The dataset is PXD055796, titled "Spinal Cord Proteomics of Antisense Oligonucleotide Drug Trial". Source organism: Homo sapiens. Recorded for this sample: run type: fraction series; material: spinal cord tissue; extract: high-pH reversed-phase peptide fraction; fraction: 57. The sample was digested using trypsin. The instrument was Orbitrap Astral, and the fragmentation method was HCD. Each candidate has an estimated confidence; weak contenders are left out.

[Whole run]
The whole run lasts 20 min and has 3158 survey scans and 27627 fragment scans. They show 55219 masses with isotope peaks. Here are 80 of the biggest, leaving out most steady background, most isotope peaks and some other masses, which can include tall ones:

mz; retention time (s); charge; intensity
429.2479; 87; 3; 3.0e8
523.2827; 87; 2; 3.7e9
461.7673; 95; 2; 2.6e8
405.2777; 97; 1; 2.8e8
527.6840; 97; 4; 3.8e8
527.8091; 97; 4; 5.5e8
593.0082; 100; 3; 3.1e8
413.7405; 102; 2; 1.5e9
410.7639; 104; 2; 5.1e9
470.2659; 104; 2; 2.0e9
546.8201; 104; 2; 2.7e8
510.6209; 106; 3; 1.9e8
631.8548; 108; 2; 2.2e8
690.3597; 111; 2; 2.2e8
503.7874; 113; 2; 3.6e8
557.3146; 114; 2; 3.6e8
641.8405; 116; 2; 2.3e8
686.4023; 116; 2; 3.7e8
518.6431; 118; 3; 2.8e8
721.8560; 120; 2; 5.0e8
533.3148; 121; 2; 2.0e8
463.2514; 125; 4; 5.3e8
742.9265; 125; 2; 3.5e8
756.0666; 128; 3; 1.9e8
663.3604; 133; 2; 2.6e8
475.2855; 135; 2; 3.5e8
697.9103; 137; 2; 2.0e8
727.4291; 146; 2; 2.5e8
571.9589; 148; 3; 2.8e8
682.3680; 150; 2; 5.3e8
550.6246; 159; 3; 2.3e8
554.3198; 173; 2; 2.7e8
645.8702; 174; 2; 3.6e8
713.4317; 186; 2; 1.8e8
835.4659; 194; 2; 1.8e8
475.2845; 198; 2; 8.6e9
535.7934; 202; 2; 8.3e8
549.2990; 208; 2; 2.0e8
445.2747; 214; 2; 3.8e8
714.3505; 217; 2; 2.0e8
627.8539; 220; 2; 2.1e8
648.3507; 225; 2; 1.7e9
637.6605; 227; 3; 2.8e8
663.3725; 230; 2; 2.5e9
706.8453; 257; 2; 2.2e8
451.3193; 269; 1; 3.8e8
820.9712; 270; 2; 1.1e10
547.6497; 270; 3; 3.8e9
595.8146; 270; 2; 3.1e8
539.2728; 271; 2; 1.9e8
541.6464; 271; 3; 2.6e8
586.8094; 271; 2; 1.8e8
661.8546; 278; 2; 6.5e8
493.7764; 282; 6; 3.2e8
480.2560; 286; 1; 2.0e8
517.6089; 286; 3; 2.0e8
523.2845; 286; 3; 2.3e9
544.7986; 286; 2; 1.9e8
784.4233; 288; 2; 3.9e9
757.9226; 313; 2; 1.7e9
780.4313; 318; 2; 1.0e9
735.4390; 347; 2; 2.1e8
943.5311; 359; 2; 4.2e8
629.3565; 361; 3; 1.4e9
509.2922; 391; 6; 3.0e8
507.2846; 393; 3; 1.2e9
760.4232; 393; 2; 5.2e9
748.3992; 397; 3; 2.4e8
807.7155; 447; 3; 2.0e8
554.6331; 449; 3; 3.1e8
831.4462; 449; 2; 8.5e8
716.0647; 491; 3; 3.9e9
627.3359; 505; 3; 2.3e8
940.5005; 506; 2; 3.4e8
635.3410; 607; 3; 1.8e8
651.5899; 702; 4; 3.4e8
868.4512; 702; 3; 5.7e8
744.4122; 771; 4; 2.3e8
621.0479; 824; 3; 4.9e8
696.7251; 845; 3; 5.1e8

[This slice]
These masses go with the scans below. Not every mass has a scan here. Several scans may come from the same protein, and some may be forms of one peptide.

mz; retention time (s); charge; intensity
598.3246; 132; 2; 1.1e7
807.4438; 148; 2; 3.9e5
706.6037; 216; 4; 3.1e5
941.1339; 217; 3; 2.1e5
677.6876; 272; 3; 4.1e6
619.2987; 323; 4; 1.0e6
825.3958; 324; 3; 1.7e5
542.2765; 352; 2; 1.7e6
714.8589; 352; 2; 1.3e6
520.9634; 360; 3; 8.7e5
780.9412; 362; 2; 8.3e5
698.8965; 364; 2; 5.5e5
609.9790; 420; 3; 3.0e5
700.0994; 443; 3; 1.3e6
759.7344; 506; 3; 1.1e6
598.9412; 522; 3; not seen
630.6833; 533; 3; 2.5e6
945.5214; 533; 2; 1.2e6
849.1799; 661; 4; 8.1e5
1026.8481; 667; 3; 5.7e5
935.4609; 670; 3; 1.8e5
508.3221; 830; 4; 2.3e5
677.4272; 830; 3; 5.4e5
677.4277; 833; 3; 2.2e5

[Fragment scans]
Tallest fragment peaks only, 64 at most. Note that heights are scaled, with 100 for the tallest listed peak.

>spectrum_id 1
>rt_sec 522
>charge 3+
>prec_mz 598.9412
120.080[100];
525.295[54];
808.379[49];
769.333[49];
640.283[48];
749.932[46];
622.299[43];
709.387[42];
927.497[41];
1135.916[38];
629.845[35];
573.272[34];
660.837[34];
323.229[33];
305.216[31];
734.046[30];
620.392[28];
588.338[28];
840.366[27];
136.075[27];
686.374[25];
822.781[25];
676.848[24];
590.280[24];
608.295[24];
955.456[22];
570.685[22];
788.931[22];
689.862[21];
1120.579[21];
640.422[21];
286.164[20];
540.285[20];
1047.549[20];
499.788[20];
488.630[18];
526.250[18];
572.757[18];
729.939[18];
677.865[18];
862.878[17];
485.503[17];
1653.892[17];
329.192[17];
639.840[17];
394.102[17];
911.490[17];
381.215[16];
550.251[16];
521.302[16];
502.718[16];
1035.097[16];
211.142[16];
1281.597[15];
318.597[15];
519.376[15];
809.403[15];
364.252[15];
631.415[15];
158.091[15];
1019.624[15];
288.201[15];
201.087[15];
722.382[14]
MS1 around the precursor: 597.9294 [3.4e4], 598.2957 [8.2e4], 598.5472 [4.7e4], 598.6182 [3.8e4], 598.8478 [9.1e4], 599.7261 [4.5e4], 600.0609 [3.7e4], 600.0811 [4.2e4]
Peak assignments: 120.080 = F immonium; 808.379 = b4+; 769.333 = y6+; 640.283 = y5+; 622.299 = b3+; 305.216 = intact tag; 840.366 = y7+; 136.075 = Y immonium; 955.456 = b5+; 526.250 = y4+; 158.091 = y1-NH3+
ID: [TMTpro]-DSDWFAENYMGR
Est. probability: 0.99
Not ruled out: none found

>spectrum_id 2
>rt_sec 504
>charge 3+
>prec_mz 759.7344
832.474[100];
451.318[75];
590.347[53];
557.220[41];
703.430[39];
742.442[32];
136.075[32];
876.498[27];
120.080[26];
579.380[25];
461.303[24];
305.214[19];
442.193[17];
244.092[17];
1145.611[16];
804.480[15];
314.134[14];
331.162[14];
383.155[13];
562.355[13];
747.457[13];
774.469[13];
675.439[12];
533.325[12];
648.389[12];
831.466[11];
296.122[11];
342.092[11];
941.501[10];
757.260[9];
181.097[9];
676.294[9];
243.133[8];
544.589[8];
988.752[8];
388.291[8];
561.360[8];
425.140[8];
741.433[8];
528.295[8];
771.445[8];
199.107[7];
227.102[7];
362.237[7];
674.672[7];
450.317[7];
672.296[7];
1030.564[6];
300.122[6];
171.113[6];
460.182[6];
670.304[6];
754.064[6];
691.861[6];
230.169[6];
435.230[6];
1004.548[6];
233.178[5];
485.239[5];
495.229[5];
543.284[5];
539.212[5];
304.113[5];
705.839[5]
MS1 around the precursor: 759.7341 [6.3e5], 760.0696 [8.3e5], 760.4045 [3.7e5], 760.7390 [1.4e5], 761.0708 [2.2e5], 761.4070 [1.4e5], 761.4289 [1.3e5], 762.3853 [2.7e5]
Peak assignments: 832.474 = b5+; 451.318 = y1+; 590.347 = b3+; 557.220 = int PTDQD; 703.430 = b4+; 742.442 = y3+; 136.075 = Y immonium; 120.080 = F immonium; 579.380 = y2+; 461.303 = b2+; 305.214 = intact tag; 442.193 = int PTDQ; 244.092 = int DQ; 1145.611 = b8+; 804.480 = a5+; 314.134 = int PTD; 562.355 = a3+; 675.439 = a4+; 296.122 = int PTD-H2O; 181.097 = int PT-H2O; 243.133 = int EL; 199.107 = int PT; 227.102 = int EP; 362.237 = b1+; 1030.564 = b7+; 171.113 = int PT-CO; 754.064 = prec-NH3+++; 1004.548 = y5+
ID: [TMTpro]-GVELEPTDQDFYQK[TMTpro]
Est. probability: 0.99
Not ruled out: none found

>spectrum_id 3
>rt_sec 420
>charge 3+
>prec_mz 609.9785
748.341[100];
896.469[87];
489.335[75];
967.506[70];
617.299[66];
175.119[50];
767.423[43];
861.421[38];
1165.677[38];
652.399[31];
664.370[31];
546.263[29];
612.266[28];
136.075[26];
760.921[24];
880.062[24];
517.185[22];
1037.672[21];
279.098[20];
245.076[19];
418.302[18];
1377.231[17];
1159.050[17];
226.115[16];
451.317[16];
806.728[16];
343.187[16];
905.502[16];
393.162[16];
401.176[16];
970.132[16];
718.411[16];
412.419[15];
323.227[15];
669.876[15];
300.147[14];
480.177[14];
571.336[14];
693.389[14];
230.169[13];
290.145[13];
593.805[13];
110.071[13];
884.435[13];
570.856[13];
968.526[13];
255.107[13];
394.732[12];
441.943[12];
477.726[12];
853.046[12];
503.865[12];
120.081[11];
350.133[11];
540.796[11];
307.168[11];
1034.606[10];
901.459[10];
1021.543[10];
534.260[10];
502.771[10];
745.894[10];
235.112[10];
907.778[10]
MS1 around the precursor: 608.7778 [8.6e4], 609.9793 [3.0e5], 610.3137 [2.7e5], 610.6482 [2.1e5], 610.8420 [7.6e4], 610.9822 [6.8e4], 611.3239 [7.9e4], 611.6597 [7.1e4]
Peak assignments: 748.341 = y6+; 896.469 = b5+; 489.335 = b2+; 967.506 = b6+; 617.299 = y5+; 175.119 = y1+; 767.423 = b4+; 861.421 = y7+; 652.399 = b3+; 546.263 = y4+; 136.075 = Y immonium; 279.098 = int YD; 245.076 = int DE; 418.302 = b1+; 401.176 = y3-NH3+; 300.147 = y5-H2O++; 290.145 = y2+; 350.133 = int AYD
ID: [TMTpro]-LAYDEAIMAQQDR
Est. probability: 0.99
Not ruled out: none found

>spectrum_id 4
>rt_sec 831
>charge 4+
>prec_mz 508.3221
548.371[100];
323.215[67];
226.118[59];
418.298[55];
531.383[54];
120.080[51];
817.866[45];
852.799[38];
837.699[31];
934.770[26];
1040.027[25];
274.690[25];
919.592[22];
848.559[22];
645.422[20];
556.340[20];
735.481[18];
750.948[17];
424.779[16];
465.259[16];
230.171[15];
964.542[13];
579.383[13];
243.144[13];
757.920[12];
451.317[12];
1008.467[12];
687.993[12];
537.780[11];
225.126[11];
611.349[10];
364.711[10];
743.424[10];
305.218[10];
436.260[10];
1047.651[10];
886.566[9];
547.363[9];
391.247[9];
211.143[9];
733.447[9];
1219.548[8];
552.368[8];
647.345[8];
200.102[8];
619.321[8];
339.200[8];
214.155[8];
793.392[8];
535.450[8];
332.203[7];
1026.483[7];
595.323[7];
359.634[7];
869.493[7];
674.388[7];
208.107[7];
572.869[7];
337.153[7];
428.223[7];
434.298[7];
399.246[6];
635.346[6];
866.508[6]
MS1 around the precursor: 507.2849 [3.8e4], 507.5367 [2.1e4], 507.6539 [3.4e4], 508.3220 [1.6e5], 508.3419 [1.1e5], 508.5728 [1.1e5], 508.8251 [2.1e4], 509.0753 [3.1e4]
Peak assignments: 548.371 = y2+; 323.215 = y3++; 226.118 = int QP; 418.298 = b1+; 531.383 = b2+; 120.080 = F immonium; 274.690 = y2++; 919.592 = b6+; 848.559 = b5+; 645.422 = y3+; 556.340 = y7++; 735.481 = b4+; 451.317 = y1+; 1047.651 = b7+; 886.566 = y5+; 211.143 = int LP; 200.102 = int AQ; 339.200 = int PQL; 434.298 = y1-NH3+
ID: [TMTpro]-LLFGIAQPQLPPK[TMTpro]
Est. probability: 0.99
Not ruled out: none found

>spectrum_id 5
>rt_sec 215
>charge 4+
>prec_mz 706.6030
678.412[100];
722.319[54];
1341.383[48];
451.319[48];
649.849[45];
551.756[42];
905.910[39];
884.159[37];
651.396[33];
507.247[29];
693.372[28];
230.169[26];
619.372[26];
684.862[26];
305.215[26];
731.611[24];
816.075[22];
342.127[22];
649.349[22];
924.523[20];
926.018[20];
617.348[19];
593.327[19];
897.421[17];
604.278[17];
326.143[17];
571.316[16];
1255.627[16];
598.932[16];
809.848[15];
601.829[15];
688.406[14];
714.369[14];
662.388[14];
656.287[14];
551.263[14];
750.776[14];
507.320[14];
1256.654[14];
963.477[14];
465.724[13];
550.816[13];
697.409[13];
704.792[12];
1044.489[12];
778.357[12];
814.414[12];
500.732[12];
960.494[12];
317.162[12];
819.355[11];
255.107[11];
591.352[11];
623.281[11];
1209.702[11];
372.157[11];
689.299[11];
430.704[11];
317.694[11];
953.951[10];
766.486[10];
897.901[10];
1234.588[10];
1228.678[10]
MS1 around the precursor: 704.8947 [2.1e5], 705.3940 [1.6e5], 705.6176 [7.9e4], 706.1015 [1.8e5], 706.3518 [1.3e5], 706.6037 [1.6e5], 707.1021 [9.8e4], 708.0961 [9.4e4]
Peak assignments: 722.319 = b10++; 451.319 = y1+; 551.756 = b7++; 651.396 = y3+; 305.215 = intact tag; 924.523 = y5+; 571.316 = b2+; 656.287 = b9-NH3++; 465.724 = b5++; 317.694 = y3-NH3++
ID: [TMTpro]-HEC[Carbamidomethyl]QAN[Deamidated]GPEDLNRAC[Carbamidomethyl]IAEK[TMTpro] with an M+2 precursor
Est. probability: 0.45
Not ruled out: [TMTpro]-HEC[Carbamidomethyl]QANGPEDLN[Deamidated]RAC[Carbamidomethyl]IAEK[TMTpro] with an M+2 precursor 0.05

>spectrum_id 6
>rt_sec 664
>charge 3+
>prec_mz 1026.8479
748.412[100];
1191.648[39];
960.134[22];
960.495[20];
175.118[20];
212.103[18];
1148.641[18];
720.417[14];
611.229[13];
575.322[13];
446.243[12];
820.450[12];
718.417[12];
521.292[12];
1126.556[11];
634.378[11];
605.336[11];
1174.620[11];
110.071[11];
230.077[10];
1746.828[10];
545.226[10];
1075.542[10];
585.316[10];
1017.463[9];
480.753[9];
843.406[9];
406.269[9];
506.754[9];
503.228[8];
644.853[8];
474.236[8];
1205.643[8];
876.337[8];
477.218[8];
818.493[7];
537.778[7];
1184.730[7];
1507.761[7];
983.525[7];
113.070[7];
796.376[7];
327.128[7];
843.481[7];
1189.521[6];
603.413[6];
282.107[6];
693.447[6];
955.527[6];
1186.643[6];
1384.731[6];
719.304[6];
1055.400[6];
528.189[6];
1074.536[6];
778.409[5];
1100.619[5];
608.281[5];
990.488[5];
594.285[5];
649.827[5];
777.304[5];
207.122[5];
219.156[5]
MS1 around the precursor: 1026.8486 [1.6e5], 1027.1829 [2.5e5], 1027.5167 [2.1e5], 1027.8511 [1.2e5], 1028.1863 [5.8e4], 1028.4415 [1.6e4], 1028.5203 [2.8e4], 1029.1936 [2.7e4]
Peak assignments: 748.412 = b4+; 1191.648 = y10+; 960.495 = b6+; 175.118 = y1+; 720.417 = a4+; 718.417 = y6+; 521.292 = b2+; 634.378 = b3+; 605.336 = y5+; 1174.620 = y10-NH3+; 230.077 = int GGD; 1746.828 = y16-NH3+; 406.269 = b1+; 474.236 = int PNYV; 327.128 = int NPD; 1074.536 = b7+
ID: [TMTpro]-TDLNPDNLQGGDDLDPNYVLSSR[Deamidated]VR
Est. probability: 0.40
Not ruled out: none found

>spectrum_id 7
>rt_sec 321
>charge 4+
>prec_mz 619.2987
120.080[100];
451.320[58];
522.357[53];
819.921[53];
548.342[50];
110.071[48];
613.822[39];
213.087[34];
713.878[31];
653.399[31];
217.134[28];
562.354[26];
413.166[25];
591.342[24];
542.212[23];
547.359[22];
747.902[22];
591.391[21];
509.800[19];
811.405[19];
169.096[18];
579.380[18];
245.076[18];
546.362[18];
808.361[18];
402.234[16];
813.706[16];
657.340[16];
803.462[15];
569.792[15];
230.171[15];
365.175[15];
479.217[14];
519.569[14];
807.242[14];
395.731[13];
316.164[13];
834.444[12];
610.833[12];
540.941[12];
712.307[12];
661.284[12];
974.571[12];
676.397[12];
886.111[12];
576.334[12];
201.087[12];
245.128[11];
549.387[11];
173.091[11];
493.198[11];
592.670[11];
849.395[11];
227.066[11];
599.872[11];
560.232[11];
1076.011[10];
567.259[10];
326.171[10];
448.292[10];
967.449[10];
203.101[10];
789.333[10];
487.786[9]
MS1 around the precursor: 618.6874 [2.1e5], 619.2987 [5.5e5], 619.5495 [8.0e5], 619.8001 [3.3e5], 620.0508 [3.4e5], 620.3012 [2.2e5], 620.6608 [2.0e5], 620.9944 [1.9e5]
Peak assignments: 120.080 = F immonium; 451.320 = y1+; 522.357 = y2+; 819.921 = y12++; 110.071 = H immonium; 613.822 = y8++; 213.087 = int PD; 713.878 = y10++; 653.399 = y3+; 217.134 = a2+; 413.166 = int PAED; 542.212 = int PAEDE; 811.405 = y12-NH3++; 169.096 = int PA; 245.076 = int ED; 657.340 = y9++; 569.792 = y7-NH3++; 395.731 = y4++; 316.164 = b3+; 201.087 = int AE; 245.128 = b2+; 173.091 = int AE-CO; 227.066 = int ED-H2O; 560.232 = b5+; 326.171 = int PDL
ID: FPAEDEFPDLSAHNNHMAK[TMTpro]
Est. probability: 0.99
Not ruled out: none found

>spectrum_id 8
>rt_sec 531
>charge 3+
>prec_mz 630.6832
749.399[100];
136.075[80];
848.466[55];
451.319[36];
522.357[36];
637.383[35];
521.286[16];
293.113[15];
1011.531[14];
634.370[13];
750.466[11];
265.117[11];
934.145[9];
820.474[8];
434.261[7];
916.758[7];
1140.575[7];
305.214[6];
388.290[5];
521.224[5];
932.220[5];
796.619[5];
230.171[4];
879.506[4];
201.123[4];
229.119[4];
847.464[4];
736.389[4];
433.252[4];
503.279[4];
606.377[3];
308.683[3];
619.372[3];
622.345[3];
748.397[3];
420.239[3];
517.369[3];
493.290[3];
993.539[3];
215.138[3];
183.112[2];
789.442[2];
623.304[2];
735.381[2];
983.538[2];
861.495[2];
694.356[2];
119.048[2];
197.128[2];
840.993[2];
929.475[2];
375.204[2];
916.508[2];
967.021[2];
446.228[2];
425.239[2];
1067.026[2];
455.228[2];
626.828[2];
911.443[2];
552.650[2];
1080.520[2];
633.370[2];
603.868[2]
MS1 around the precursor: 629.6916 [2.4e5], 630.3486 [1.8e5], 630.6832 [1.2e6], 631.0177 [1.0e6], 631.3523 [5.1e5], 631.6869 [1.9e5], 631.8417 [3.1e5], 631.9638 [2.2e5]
Peak assignments: 749.399 = b4+; 136.075 = Y immonium; 848.466 = b5+; 451.319 = y1+; 522.357 = y2+; 637.383 = y3+; 521.286 = b2+; 293.113 = int YE; 1011.531 = b6+; 634.370 = b3+; 750.466 = y4+; 265.117 = int YE-CO; 820.474 = a5+; 434.261 = b1+; 1140.575 = b7+; 305.214 = intact tag; 521.224 = int YELD; 879.506 = y5+; 201.123 = int SL; 229.119 = int LD; 503.279 = b2-H2O+; 606.377 = a3+; 619.372 = y3-H2O+; 493.290 = a2+; 183.112 = int SL-H2O; 983.538 = a6+; 861.495 = y5-H2O+
ID: [TMTpro]-ESLDVYELDAK[TMTpro]
Est. probability: 0.99
Not ruled out: none found

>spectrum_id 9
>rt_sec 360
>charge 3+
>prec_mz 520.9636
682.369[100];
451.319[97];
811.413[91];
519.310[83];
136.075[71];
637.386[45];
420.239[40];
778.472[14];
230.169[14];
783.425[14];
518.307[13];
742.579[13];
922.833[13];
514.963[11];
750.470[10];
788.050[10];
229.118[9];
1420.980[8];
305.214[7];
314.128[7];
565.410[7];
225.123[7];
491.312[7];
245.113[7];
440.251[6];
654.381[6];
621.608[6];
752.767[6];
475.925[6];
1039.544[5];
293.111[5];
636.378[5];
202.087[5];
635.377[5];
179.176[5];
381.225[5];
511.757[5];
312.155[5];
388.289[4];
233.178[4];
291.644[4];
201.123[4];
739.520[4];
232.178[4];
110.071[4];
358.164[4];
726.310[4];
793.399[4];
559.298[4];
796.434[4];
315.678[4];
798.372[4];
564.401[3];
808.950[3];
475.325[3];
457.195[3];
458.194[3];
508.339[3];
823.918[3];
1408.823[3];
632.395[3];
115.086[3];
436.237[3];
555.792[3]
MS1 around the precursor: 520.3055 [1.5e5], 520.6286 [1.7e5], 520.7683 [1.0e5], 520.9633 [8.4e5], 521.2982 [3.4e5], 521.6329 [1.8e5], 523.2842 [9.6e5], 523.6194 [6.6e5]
Relative to scan 8, the neutral mass is about 329.16 Da lighter. The peaks in common include scan 8's y1+, y3+ and y4+. Moved by the same mass: scan 8's b4+ to 420.239 (b1+ here), b5+ to 519.310 (b2+ here), b6+ to 682.369 (b3+ here), b7+ to 811.413 (b4+ here).
Peak assignments: 682.369 = b3+; 451.319 = y1+; 811.413 = b4+; 519.310 = b2+; 136.075 = Y immonium; 637.386 = y3+; 420.239 = b1+; 514.963 = prec-H2O+++; 750.470 = y4+; 229.118 = int LD; 305.214 = intact tag; 491.312 = a2+; 440.251 = y5++; 654.381 = a3+; 1039.544 = b6+; 293.111 = int YE; 201.123 = int LD-CO; 793.399 = b4-H2O+
ID: [TMTpro]-DVYELDAK[TMTpro]
Est. probability: 0.99
Not ruled out: none found

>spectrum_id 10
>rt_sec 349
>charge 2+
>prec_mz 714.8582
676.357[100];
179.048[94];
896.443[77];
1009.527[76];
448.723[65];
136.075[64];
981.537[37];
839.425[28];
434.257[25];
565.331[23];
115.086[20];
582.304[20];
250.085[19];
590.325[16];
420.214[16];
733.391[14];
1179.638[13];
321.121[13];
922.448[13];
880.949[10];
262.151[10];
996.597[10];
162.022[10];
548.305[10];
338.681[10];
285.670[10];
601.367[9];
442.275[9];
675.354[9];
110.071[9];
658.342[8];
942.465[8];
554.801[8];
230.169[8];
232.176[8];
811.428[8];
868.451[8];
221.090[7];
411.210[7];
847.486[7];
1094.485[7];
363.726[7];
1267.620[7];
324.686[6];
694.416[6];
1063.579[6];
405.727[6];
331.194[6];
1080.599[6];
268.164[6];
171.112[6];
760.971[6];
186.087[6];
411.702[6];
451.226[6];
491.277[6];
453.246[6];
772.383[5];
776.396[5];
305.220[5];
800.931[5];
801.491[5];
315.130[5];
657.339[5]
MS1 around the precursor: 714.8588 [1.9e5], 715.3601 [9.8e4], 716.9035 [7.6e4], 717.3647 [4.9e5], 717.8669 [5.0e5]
Peak assignments: 676.357 = b4+; 179.048 = y1+; 896.443 = b6+; 1009.527 = b7+; 136.075 = Y immonium; 981.537 = a7+; 839.425 = b5+; 434.257 = b1+; 250.085 = y2+; 1179.638 = b9+; 321.121 = y3+; 548.305 = b3+; 658.342 = b4-H2O+; 811.428 = a5+; 868.451 = a6+; 221.090 = int YG; 171.112 = int GL; 186.087 = int GQ; 491.277 = b2+
ID: [TMTpro]-EGGQYGLVAAC[Carbamidomethyl]
Est. probability: 0.99
Not ruled out: none found

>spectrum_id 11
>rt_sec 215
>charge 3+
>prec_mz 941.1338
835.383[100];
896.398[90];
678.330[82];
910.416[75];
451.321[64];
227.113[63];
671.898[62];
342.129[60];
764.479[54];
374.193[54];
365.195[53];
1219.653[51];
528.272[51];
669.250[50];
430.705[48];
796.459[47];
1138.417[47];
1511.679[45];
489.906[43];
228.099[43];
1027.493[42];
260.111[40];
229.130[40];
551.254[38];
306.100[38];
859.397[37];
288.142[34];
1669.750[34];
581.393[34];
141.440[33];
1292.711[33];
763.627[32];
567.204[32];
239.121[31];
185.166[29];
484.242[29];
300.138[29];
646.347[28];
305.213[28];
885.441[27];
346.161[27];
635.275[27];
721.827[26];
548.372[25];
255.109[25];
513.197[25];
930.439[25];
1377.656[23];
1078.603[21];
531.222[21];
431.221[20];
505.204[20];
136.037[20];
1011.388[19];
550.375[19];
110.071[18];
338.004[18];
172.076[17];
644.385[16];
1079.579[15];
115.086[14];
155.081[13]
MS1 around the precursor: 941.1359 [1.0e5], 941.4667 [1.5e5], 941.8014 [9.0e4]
Peak assignments: 451.321 = y1+; 764.479 = y4+; 551.254 = b7++; 859.397 = b4+; 305.213 = intact tag; 721.827 = b10++; 930.439 = b5+; 110.071 = H immonium
ID: [TMTpro]-HEC[Carbamidomethyl]QANGPEDLN[Deamidated]RAC[Carbamidomethyl]IAEK[TMTpro]
Est. probability: 0.50
Not ruled out: none found

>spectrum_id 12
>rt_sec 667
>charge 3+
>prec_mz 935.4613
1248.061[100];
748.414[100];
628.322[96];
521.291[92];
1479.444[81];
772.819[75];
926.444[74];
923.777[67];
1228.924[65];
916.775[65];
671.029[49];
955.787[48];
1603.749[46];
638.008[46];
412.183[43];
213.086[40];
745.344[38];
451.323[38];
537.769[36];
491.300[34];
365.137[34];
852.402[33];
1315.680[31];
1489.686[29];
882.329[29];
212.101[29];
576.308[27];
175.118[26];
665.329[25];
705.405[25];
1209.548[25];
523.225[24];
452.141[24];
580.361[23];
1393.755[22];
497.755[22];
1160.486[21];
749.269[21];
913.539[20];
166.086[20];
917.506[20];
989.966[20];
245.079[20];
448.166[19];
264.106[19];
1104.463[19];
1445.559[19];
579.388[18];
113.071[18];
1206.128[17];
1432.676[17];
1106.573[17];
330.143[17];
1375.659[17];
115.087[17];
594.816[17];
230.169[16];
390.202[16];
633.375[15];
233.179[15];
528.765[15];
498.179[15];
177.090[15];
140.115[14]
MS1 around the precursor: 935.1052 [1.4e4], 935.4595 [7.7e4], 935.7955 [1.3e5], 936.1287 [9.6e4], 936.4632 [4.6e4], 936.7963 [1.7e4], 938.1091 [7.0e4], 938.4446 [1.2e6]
Peak assignments: 748.414 = b4+; 521.291 = b2+; 745.344 = y14++; 1315.680 = b9+; 1489.686 = y14+; 175.118 = y1+; 1432.676 = y13+; 1375.659 = y12+
ID: [TMTpro]-TDLNPDNLQGGDDLDPNYVLS[Dehydrated]SR
Est. probability: 0.05
Not ruled out: [TMTpro]-TDLNPDNLQGGDDLDPNYVLSS[Dehydrated]R 0.05; [TMTpro]-TDLNPDNLQGGD[Dehydrated]DLDPNYVLSSR 0.05; [TMTpro]-TDLNPDNLQGGDD[Dehydrated]LDPNYVLSSR 0.05
Localization is not certain.

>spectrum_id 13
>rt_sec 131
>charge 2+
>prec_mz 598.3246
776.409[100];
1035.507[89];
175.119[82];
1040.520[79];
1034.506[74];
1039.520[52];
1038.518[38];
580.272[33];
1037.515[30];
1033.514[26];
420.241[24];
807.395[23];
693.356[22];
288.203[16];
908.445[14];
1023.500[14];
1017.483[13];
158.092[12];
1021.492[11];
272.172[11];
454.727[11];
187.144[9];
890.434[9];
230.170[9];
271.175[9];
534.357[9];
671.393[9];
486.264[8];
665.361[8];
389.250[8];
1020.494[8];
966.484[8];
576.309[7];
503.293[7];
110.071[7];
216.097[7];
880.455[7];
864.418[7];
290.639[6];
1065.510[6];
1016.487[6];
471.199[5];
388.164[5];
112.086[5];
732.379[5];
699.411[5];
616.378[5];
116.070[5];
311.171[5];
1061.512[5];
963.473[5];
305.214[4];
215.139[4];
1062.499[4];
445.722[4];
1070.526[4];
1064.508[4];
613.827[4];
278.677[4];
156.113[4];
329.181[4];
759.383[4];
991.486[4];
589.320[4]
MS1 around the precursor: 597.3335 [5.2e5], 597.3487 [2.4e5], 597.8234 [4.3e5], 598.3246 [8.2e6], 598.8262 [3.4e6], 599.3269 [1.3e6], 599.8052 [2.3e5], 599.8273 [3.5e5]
Peak assignments: 776.409 = y6+; 175.119 = y1+; 580.272 = b2+; 420.241 = b1+; 807.395 = b4+; 693.356 = b3+; 288.203 = y2+; 908.445 = b5+; 158.092 = y1-NH3+; 890.434 = b5-H2O+; 271.175 = y2-NH3+; 486.264 = y4-NH3+; 665.361 = a3+; 389.250 = y3+; 503.293 = y4+; 880.455 = a5+; 388.164 = int C[Carbamidomethyl]IN; 112.086 = R-NH3 immonium; 616.378 = y5+; 311.171 = int INT-H2O; 305.214 = intact tag; 329.181 = int INT; 759.383 = y6-NH3+; 589.320 = prec-H2O++
ID: [TMTpro]-DC[Carbamidomethyl]INTIR
Est. probability: 0.99
Not ruled out: none found

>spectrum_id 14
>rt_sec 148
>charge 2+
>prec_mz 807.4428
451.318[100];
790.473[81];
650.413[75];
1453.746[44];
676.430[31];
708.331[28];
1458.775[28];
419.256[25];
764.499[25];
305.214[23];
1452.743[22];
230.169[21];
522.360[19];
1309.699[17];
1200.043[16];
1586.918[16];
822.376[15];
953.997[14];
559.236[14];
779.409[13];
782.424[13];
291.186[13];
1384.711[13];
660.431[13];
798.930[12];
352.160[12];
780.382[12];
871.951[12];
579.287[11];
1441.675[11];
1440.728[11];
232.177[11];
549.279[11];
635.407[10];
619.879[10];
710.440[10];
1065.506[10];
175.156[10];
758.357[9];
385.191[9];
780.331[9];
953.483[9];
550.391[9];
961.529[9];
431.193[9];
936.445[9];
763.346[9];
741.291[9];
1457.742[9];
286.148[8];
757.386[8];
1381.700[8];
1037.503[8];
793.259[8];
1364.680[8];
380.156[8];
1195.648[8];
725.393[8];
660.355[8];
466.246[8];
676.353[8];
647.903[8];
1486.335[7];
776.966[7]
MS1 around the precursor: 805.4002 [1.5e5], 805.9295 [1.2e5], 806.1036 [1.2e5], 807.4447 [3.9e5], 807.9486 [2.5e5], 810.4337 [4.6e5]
Peak assignments: 451.318 = y1+; 790.473 = y4-NH3+; 708.331 = b3+; 419.256 = b1+; 305.214 = intact tag; 798.930 = prec-NH3++; 579.287 = b2+; 550.391 = y2+; 936.445 = b5+; 1195.648 = y7+
ID: [TMTpro]-NC[Carbamidomethyl]EVEQVK[TMTpro]
Est. probability: 0.99
Not ruled out: none found

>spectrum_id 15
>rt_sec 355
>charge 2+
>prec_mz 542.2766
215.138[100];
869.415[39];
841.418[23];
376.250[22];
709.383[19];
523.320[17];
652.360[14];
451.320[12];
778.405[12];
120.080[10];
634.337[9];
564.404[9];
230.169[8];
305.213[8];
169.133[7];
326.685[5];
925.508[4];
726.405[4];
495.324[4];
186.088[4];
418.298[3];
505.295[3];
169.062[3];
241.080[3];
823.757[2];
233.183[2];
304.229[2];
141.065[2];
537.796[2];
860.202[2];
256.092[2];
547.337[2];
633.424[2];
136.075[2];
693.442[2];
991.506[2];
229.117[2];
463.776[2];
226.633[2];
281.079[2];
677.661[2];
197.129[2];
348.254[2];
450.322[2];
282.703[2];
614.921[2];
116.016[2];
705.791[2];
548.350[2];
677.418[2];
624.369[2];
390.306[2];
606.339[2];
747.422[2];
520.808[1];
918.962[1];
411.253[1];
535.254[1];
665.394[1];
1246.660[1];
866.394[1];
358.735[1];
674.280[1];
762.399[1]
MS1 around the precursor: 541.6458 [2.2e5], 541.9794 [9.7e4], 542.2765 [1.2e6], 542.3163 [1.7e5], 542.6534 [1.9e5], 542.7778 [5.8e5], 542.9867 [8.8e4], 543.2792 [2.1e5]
Peak assignments: 215.138 = y2+; 869.415 = b5+; 841.418 = a5+; 376.250 = b1+; 709.383 = b4+; 523.320 = b2+; 652.360 = b3+; 120.080 = F immonium; 305.213 = intact tag; 495.324 = a2+; 197.129 = y2-H2O+; 348.254 = a1+; 624.369 = a3+
ID: [TMTpro]-AFEGC[Carbamidomethyl]PV
Est. probability: 0.90
Not ruled out: none found

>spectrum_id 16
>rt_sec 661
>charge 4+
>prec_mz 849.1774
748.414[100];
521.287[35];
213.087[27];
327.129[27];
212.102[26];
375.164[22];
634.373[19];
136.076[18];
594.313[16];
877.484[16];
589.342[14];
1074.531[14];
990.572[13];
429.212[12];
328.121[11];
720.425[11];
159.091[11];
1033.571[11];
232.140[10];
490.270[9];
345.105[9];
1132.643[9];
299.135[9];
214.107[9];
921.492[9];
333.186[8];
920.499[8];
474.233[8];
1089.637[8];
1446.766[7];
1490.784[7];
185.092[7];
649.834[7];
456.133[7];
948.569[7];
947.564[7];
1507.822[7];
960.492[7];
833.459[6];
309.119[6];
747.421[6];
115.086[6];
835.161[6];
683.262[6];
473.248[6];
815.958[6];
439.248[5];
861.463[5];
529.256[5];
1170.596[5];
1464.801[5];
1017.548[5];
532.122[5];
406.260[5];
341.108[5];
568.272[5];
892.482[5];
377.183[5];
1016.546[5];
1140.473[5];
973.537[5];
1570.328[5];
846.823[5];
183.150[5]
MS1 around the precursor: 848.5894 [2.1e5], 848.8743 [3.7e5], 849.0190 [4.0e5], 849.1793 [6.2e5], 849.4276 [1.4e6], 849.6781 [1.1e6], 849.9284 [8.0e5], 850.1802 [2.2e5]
Peak assignments: 748.414 = b4+; 521.287 = b2+; 327.129 = int NPD; 634.373 = b3+; 136.076 = Y immonium; 1074.531 = b7+; 232.140 = y2+; 345.105 = int GGDD; 333.186 = y3+; 960.492 = b6+; 1170.596 = b8-NH3+; 406.260 = b1+; 568.272 = int PDNLQ
ID: [TMTpro]-TDLNPDNLQGGDDLDPN[Deamidated]YVLSSRVRTGR with an M+1 precursor
Est. probability: 0.55
Not ruled out: [TMTpro]-TDLNPDNLQ[Deamidated]GGDDLDPNYVLSSRVRTGR with an M+1 precursor 0.25; [TMTpro]-TDLNPDNLQGGDDLDPNYVLSSRVRTGR with an M+2 precursor 0.10
The extra dalton could be deamidation or an isotope peak.

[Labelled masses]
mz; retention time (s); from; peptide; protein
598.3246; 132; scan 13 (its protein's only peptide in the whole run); [TMTpro]-DC[Carbamidomethyl]INTIR; SLC25A46 (rests on one peptide)
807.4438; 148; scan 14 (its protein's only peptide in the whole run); [TMTpro]-NC[Carbamidomethyl]EVEQVK[TMTpro]; PISD (rests on one peptide)
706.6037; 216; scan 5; [TMTpro]-HEC[Carbamidomethyl]QAN[Deamidated]GPEDLNRAC[Carbamidomethyl]IAEK[TMTpro] with an M+2 precursor (only a guess); DSTN, if the peptide is right
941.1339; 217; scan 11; [TMTpro]-HEC[Carbamidomethyl]QANGPEDLN[Deamidated]RAC[Carbamidomethyl]IAEK[TMTpro] (only a guess); DSTN, if the peptide is right
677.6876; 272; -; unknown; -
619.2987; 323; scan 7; FPAEDEFPDLSAHNNHMAK[TMTpro]; CKB
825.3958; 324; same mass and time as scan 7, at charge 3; FPAEDEFPDLSAHNNHMAK[TMTpro]; CKB
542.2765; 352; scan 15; [TMTpro]-AFEGC[Carbamidomethyl]PV; DSTN
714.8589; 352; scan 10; [TMTpro]-EGGQYGLVAAC[Carbamidomethyl]; HADHB
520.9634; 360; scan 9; [TMTpro]-DVYELDAK[TMTpro]; ASAH1
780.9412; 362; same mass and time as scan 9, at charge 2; [TMTpro]-DVYELDAK[TMTpro]; ASAH1
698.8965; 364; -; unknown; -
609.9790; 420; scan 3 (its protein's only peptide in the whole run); [TMTpro]-LAYDEAIMAQQDR; OTUB1 (rests on one peptide)
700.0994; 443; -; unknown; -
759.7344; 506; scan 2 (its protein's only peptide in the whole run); [TMTpro]-GVELEPTDQDFYQK[TMTpro]; GRK6 (rests on one peptide)
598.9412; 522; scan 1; [TMTpro]-DSDWFAENYMGR; HADHB
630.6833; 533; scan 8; [TMTpro]-ESLDVYELDAK[TMTpro]; ASAH1
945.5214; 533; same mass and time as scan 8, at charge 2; [TMTpro]-ESLDVYELDAK[TMTpro]; ASAH1
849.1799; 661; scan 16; [TMTpro]-TDLNPDNLQGGDDLDPN[Deamidated]YVLSSRVRTGR with an M+1 precursor (uncertain); CKB
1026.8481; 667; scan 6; [TMTpro]-TDLNPDNLQGGDDLDPNYVLSSR[Deamidated]VR (only a guess); CKB, if the peptide is right
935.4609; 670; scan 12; [TMTpro]-TDLNPDNLQGGDDLDPNYVLS[Dehydrated]SR (only a guess); CKB, if the peptide is right
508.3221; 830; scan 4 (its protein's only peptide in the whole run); [TMTpro]-LLFGIAQPQLPPK[TMTpro]; PIGS (rests on one peptide)
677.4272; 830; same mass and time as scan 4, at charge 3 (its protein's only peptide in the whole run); [TMTpro]-LLFGIAQPQLPPK[TMTpro]; PIGS (rests on one peptide)
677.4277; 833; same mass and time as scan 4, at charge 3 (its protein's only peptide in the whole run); [TMTpro]-LLFGIAQPQLPPK[TMTpro]; PIGS (rests on one peptide)

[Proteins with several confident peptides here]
- Scans 1 and 10: 2 peptides of Trifunctional enzyme subunit beta, mitochondrial (HADHB, P55084). These scans cover residues 394-405 and 448-458 of its 474 residues.
- Scans 7 and 16: 2 peptides of Creatine kinase B-type (CKB, P12277). These scans cover residues 14-32 and 108-135 of its 381 residues. Scans 6 and 12 may belong here too.
- Scans 8 and 9: 2 peptides of Acid ceramidase (ASAH1, Q13510). These scans cover residues 300-310 of its 395 residues.